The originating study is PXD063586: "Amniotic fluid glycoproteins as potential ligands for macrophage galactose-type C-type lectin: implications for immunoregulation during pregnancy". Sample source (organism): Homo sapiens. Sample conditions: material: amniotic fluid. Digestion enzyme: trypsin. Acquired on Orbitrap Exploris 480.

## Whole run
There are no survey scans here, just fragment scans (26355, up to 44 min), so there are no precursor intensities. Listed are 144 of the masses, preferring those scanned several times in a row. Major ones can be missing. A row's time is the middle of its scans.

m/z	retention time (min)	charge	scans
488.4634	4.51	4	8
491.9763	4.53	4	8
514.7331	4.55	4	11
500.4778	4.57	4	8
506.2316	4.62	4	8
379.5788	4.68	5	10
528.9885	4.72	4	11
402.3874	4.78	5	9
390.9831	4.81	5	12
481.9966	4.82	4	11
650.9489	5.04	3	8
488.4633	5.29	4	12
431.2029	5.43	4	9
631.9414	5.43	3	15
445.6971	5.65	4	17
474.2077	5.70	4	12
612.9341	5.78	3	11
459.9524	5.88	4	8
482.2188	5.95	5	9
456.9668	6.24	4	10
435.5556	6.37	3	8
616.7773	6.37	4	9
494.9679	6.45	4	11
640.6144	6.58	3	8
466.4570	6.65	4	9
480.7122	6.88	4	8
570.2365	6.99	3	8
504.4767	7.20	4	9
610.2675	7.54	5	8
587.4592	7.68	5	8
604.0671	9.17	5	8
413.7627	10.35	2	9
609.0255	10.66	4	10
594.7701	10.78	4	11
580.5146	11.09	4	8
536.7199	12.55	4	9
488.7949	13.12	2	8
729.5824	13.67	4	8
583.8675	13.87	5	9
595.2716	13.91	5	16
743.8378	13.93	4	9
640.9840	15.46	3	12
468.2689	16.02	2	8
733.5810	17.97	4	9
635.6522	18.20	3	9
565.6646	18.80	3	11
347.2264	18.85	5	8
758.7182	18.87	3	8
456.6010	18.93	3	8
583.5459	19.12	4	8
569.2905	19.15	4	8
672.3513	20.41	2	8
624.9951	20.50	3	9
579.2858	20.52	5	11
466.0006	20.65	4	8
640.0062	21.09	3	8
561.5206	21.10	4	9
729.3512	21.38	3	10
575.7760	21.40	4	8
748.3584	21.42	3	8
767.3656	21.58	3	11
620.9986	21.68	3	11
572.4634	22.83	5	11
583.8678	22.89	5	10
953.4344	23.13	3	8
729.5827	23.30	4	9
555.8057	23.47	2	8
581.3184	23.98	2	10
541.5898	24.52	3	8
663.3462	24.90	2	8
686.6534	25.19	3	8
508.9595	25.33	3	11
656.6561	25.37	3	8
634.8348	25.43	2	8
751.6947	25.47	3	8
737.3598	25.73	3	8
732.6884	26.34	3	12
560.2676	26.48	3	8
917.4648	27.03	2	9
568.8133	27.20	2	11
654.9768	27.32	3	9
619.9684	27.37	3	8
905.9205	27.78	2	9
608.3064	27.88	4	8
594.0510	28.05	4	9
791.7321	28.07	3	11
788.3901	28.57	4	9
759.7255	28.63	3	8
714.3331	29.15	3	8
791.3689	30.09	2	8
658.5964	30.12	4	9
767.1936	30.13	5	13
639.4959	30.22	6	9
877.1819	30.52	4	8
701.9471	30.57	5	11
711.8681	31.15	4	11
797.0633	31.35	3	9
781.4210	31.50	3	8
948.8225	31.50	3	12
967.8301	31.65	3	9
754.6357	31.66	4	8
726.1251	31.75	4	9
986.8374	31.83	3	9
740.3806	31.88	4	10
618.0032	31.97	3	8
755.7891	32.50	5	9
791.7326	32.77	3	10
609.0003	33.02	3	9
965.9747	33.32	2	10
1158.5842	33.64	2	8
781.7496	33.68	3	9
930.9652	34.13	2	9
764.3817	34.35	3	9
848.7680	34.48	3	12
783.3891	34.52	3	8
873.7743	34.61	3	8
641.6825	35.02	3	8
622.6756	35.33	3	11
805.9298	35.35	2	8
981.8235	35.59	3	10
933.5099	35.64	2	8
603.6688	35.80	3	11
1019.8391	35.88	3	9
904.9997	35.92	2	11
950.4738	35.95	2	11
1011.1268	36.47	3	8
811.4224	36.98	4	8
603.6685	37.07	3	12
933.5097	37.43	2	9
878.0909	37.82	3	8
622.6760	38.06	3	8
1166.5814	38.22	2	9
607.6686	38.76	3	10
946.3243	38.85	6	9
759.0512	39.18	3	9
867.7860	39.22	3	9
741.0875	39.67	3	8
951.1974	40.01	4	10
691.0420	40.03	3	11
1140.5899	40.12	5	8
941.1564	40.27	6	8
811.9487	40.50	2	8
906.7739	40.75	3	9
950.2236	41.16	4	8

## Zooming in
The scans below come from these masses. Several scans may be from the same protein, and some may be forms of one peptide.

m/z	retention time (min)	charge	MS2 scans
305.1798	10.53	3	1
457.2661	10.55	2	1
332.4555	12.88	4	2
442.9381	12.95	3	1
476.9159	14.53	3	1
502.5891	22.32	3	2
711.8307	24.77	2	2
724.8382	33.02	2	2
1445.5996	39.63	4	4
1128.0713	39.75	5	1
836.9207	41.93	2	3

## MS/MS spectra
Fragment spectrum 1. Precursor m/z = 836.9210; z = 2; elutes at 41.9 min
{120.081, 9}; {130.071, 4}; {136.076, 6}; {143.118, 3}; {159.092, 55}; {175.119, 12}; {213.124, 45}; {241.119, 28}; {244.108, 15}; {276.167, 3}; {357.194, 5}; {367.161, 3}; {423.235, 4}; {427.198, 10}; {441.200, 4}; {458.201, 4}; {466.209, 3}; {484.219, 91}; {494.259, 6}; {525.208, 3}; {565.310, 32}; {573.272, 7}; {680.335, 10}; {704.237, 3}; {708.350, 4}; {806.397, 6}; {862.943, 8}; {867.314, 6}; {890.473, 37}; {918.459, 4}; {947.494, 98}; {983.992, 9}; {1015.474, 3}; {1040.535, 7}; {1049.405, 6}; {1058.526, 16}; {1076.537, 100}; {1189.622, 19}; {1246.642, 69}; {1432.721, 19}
Assigned peaks: y1 +R = 175.119, y2 +T = 276.167, y3 +F = 423.235, y5 +AA = 565.310, y6 +D = 680.335, y8 +PI = 890.473, y9 +G = 947.494, y10 +E = 1076.537, y11 +I = 1189.622, y12 +G = 1246.642, y13 +W = 1432.721, b2 +[+26.0157]-DV = 241.119, b3 +W = 427.198, b4 +G = 484.219, y10-H2O = 1058.526, y13-NH3²⁺ = 708.350, b4-H2O = 466.209, a2 = 213.124, internal WG = 244.108, internal WGI = 357.194, imm F = 120.081, imm W = 159.092
Candidates: {"[+26.0157]-DVWGIEGPIDAAFTR": "85%", "anything else": "15%"}
Protein: Vitronectin (VTN, P04004)

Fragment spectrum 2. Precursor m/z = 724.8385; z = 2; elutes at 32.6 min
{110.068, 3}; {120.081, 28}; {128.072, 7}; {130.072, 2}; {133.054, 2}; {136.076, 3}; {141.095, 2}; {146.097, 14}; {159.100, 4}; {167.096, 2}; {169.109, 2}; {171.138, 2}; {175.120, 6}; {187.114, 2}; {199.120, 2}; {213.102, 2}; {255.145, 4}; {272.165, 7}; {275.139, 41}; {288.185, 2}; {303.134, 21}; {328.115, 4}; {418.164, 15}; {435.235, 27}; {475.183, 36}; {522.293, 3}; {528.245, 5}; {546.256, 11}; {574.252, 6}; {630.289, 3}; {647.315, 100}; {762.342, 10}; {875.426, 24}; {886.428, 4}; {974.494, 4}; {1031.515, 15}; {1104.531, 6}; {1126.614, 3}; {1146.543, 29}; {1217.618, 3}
Assigned peaks: y1 +R = 175.120, y3 +YP = 435.235, y5 +PD = 647.315, y6 +D = 762.342, y7 +L = 875.426, y8 +V = 974.494, y9 +G = 1031.515, y10 +D = 1146.543, b2 +[+26.0157]-FE = 303.134, b3 +D = 418.164, b4 +G = 475.183, b5 +V = 574.252, y2-NH3 = 255.145, y5-NH3 = 630.289, a1 = 146.097, a2 = 275.139, a5 = 546.256, internal DPD = 328.115, imm F = 120.081, imm Y = 136.076
Candidates: {"[+26.0157]-FEDGVLDPDYPR": "90%"}
Protein: Vitronectin (VTN, P04004)

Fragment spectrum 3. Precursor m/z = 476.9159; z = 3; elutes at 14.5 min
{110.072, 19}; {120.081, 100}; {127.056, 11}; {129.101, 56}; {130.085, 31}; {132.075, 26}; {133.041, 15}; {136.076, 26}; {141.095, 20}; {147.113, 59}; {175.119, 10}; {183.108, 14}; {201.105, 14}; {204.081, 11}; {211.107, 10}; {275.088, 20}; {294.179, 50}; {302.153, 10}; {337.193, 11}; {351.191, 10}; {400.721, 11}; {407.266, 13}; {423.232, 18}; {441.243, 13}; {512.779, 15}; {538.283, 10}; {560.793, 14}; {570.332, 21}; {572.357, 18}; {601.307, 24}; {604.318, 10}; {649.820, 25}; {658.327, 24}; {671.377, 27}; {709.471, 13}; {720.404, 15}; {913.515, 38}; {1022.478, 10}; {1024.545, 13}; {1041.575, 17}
Assigned peaks: y1 +K = 147.113, y2 +F = 294.179, y3 +L = 407.266, y4 +Y = 570.332, y5 +T = 671.377, y7 +GK[+57.0215] = 913.515, y8 +Q = 1041.575, y9²⁺ +C[+57.0215] = 601.307, y10²⁺ +N = 658.327, b8 = 1022.478, y1-NH3 = 130.085, y8-NH3 = 1024.545, y8-NH3²⁺ = 512.779, y10-NH3²⁺ = 649.820, b2-NH3 = 211.107, imm F = 120.081, imm Y = 136.076
Candidates: {"INC[+57.0215]QGK[+57.0215]TYLFK": "75%", "anything else": "25%"}
Protein: Vitronectin (VTN, P04004), if the peptide is right

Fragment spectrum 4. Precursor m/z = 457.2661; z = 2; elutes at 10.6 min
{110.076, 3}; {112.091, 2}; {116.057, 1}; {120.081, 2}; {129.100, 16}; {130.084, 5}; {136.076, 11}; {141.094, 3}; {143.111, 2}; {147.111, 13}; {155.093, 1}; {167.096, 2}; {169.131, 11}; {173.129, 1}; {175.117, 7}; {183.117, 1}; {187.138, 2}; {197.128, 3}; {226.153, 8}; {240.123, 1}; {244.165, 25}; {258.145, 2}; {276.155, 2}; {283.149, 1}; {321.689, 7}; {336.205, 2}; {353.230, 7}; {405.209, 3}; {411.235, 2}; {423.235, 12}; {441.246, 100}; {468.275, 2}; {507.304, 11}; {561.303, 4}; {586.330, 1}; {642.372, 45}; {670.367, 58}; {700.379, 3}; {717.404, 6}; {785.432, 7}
Assigned peaks: y1 +K = 147.111, y2 +P = 244.165, y5 +PGY = 561.303, y6 +R = 717.404, b2 +[+26.0157]-AV = 197.128, b3 +R = 353.230, b5 +PG = 507.304, b6 +Y = 670.367, y1-NH3 = 130.084, y2-H2O = 226.153, y6-NH3 = 700.379, b3-NH3 = 336.205, a2 = 169.131, a6 = 642.372, imm Y = 136.076
Candidates: {"[+26.0157]-AVRPGYPK": "80%", "anything else": "20%"}
Protein: Vitronectin (VTN, P04004), if the peptide is right

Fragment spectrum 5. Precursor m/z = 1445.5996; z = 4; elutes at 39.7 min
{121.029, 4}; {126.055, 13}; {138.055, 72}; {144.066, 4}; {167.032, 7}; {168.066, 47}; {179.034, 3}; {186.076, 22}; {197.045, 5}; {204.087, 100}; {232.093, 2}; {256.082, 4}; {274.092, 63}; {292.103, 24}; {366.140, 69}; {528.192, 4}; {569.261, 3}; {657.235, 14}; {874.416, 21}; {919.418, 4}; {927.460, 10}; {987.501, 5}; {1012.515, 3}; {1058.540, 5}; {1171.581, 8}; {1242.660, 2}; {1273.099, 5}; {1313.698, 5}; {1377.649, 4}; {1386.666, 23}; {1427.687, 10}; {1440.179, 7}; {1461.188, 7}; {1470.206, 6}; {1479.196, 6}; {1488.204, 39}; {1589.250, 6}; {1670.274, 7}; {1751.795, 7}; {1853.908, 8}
Assigned peaks: y8 = 874.416, y9 +L = 987.501, y10 +A = 1058.540, y12 +AL = 1242.660, y13 +A = 1313.698, y18 = 1853.908, y18²⁺ = 927.460, y20²⁺ +GI = 1012.515, y25²⁺ = 1273.099, b9 = 919.418, HexNAc fragment = 138.055, HexNAc fragment = 144.066, HexNAc-2H2O = 168.066, HexNAc-H2O = 186.076, HexNAc = 204.087, NeuAc-H2O = 274.092, NeuAc = 292.103, HexHexNAc = 366.140, Hex2HexNAc = 528.192, HexHexNAcNeuAc = 657.235, Y0²⁺ = 1386.666, Y1²⁺ = 1488.204, Y4²⁺ = 1751.795
Candidates: {"NISDGFDGIPDNVDAALALPAHSYSGR, glycosylated (about 3007 Da of glycan, composition uncertain)": "90%"}
Protein: Vitronectin (VTN, P04004)

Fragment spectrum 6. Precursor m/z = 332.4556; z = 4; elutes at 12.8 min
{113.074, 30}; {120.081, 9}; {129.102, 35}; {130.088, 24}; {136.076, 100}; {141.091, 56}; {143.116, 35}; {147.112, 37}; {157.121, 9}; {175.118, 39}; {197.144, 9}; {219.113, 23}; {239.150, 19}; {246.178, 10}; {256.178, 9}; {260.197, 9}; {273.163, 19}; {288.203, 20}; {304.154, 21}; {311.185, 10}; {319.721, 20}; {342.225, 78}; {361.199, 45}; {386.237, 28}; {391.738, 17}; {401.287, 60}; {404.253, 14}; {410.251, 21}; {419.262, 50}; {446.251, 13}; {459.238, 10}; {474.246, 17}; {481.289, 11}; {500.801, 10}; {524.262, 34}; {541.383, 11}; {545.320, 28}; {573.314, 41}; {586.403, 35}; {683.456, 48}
Assigned peaks: y1 +R = 175.118, y2 +I = 288.203, y3 +L = 401.287, y4 +K[+57.0215] = 586.403, y5 +P = 683.456, y8²⁺ +PGY = 500.801, y9³⁺ +R = 386.237, y10³⁺ +V = 419.262, b5 = 481.289, a2 = 143.116, internal RPG = 311.185, internal VRPG = 410.251, internal RPGY = 474.246, imm Y = 136.076
Candidates: {"AVRPGYPK[+57.0215]LIR": "90%"}
Protein: Vitronectin (VTN, P04004)

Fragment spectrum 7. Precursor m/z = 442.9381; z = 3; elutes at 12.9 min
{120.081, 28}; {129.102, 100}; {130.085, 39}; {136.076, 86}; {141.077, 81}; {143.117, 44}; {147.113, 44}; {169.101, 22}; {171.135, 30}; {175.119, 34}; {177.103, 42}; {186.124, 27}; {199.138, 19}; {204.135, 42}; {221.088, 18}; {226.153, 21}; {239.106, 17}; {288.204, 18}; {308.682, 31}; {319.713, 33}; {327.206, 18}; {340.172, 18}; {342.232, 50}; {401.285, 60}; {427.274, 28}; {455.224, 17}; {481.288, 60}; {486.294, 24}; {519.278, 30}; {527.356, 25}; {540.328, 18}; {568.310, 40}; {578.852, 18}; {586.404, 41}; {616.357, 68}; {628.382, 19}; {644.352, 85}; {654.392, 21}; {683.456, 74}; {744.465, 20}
The same neutral mass as scan 6, at another charge and at about the same time. The peaks in common include that scan's b5, y1, y2, y3, y4 and y5.
Assigned peaks: y1 +R = 175.119, y2 +I = 288.204, y3 +L = 401.285, y4 +K[+57.0215] = 586.404, y5 +P = 683.456, y5²⁺ = 342.232, y9²⁺ = 578.852, y10²⁺ +V = 628.382, b5 = 481.288, b6 +Y = 644.352, a2 = 143.117, a6 = 616.357, imm Y = 136.076
Candidates: {"AVRPGYPK[+57.0215]LIR": "90%"}
Protein: Vitronectin (VTN, P04004)

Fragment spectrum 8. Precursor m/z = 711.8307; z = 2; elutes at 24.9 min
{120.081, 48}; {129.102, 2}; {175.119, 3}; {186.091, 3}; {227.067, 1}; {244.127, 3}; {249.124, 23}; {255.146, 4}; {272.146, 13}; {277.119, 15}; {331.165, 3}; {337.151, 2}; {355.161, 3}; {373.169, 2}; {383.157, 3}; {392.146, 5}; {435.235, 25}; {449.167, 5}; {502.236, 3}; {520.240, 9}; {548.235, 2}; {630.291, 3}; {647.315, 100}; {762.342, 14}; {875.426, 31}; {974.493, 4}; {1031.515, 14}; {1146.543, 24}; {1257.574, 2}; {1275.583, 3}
Compared with scan 2, this peptide measures about 26.02 Da lighter. Recurring here: scan 2's y1, y3, y5, y6, y7, y8, y9 and y10. Moved by the same mass: that scan's b2 to 277.119, b3 to 392.146, b4 to 449.167, b5 to 548.235.
Assigned peaks: y1 +R = 175.119, y3 +YP = 435.235, y5 +PD = 647.315, y6 +D = 762.342, y7 +L = 875.426, y8 +V = 974.493, y9 +G = 1031.515, y10 +D = 1146.543, y11 +E = 1275.583, b2 +FE = 277.119, b3 +D = 392.146, b4 +G = 449.167, b5 +V = 548.235, y2-NH3 = 255.146, y5-NH3 = 630.291, y11-H2O = 1257.574, a2 = 249.124, a5 = 520.240, imm F = 120.081
Candidates: {"FEDGVLDPDYPR": "99%"}
Protein: Vitronectin (VTN, P04004)

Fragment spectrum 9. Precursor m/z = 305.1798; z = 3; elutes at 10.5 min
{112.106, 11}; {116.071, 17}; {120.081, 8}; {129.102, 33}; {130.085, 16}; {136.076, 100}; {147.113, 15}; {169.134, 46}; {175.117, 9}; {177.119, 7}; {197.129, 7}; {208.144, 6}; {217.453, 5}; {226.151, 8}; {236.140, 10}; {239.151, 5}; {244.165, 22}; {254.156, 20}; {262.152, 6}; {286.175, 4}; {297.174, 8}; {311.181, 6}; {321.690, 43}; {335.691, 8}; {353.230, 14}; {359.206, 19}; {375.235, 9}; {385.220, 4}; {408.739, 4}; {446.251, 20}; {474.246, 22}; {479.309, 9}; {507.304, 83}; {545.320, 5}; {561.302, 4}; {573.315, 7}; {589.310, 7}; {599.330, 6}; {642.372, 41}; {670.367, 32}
Assigned peaks: y1 +K = 147.113, y2 +P = 244.165, y5 +PGY = 561.302, y6²⁺ +R = 359.206, y7²⁺ +V = 408.739, b2 +[+26.0157]-AV = 197.129, b3 +R = 353.230, b3²⁺ = 177.119, b5 +PG = 507.304, b5²⁺ = 254.156, b6 +Y = 670.367, b6²⁺ = 335.691, y1-H2O = 129.102, y1-NH3 = 130.085, a2 = 169.134, a5 = 479.309, a6 = 642.372, internal RPG = 311.181, internal RPGY = 474.246, imm Y = 136.076
Candidates: {"[+26.0157]-AVRPGYPK": "80%", "anything else": "20%"}
Protein: Vitronectin (VTN, P04004), if the peptide is right

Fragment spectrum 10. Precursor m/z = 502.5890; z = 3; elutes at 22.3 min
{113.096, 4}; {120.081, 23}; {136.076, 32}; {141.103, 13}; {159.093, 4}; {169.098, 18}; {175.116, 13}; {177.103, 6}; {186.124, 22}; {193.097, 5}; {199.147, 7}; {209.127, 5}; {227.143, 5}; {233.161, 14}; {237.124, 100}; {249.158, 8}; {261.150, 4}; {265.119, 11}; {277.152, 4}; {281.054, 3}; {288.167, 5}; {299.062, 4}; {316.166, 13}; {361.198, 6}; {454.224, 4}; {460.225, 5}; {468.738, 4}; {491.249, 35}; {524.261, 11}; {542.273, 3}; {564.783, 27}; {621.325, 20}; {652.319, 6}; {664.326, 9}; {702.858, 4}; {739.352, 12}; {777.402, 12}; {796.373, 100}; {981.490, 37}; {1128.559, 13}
Assigned peaks: y2 +WR = 361.198, y3 +Y = 524.261, y4 +Q = 652.319, y5 +S = 739.352, y6 +G = 796.373, y7 +K[+57.0215] = 981.490, y7²⁺ = 491.249, y8 +F = 1128.559, y8²⁺ = 564.783, y9²⁺ +L = 621.325, y10²⁺ +Y = 702.858, b2 +TY = 265.119, a2 = 237.124, imm F = 120.081, imm Y = 136.076, imm W = 159.093
Candidates: {"TYLFK[+57.0215]GSQYWR": "90%"}
Protein: Vitronectin (VTN, P04004)

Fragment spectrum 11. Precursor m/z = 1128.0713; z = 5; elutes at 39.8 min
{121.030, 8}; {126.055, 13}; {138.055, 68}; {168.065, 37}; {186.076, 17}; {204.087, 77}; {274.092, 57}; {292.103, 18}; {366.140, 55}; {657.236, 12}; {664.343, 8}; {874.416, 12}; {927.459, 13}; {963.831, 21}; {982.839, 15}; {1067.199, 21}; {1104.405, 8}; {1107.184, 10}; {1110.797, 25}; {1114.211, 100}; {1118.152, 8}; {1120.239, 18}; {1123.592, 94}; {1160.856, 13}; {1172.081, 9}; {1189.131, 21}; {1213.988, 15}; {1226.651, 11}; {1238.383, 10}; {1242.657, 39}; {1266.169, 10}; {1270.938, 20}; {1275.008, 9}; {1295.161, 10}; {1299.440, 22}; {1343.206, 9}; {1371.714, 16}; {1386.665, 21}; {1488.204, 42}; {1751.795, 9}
Assigned peaks: none
Candidates: no confident match

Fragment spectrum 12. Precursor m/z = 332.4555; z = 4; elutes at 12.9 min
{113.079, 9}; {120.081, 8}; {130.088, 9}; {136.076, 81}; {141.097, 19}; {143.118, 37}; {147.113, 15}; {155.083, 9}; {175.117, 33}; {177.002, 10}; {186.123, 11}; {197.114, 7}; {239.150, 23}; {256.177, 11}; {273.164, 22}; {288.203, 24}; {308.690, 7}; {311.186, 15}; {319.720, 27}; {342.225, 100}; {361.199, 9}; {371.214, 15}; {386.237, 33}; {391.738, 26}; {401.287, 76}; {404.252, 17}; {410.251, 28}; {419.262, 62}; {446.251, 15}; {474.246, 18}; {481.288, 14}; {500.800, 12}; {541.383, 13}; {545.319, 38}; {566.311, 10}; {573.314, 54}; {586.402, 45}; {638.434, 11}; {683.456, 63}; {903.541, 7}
Same precursor as scan 6 and at about the same time. Recurring here: that scan's y1, y2, y3, y4, y5, y8²⁺, y9³⁺ and y10³⁺.
Assigned peaks: y1 +R = 175.117, y2 +I = 288.203, y3 +L = 401.287, y4 +K[+57.0215] = 586.402, y5 +P = 683.456, y7 +GY = 903.541, y8²⁺ +P = 500.800, y9³⁺ +R = 386.237, y10³⁺ +V = 419.262, b5 = 481.288, a2 = 143.118, internal PG = 155.083, internal VR = 256.177, internal VRPG = 410.251, internal RPGY = 474.246, imm Y = 136.076
Candidates: {"AVRPGYPK[+57.0215]LIR": "90%"}
Protein: Vitronectin (VTN, P04004)

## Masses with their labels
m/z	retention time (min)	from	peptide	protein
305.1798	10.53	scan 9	[+26.0157]-AVRPGYPK (uncertain)	VTN, if the peptide is right
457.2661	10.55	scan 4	[+26.0157]-AVRPGYPK (uncertain)	VTN, if the peptide is right
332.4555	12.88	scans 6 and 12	AVRPGYPK[+57.0215]LIR	VTN
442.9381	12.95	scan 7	AVRPGYPK[+57.0215]LIR	VTN
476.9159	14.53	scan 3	INC[+57.0215]QGK[+57.0215]TYLFK (uncertain)	VTN, if the peptide is right
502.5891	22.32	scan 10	TYLFK[+57.0215]GSQYWR	VTN
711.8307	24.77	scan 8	FEDGVLDPDYPR	VTN
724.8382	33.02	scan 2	[+26.0157]-FEDGVLDPDYPR	VTN
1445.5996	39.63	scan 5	NISDGFDGIPDNVDAALALPAHSYSGR carrying about 3007 Da of N-glycan of unsettled composition	VTN
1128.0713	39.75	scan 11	unknown	-
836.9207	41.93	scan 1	[+26.0157]-DVWGIEGPIDAAFTR	VTN

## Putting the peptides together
- Scans 1, 2, 5, 6, 7, 8, 10 and 12: 5 peptides of Vitronectin (VTN, P04004). These scans cover residues 187-212 and 219-268 of its 478 residues. Scans 3, 4 and 9 may belong here too.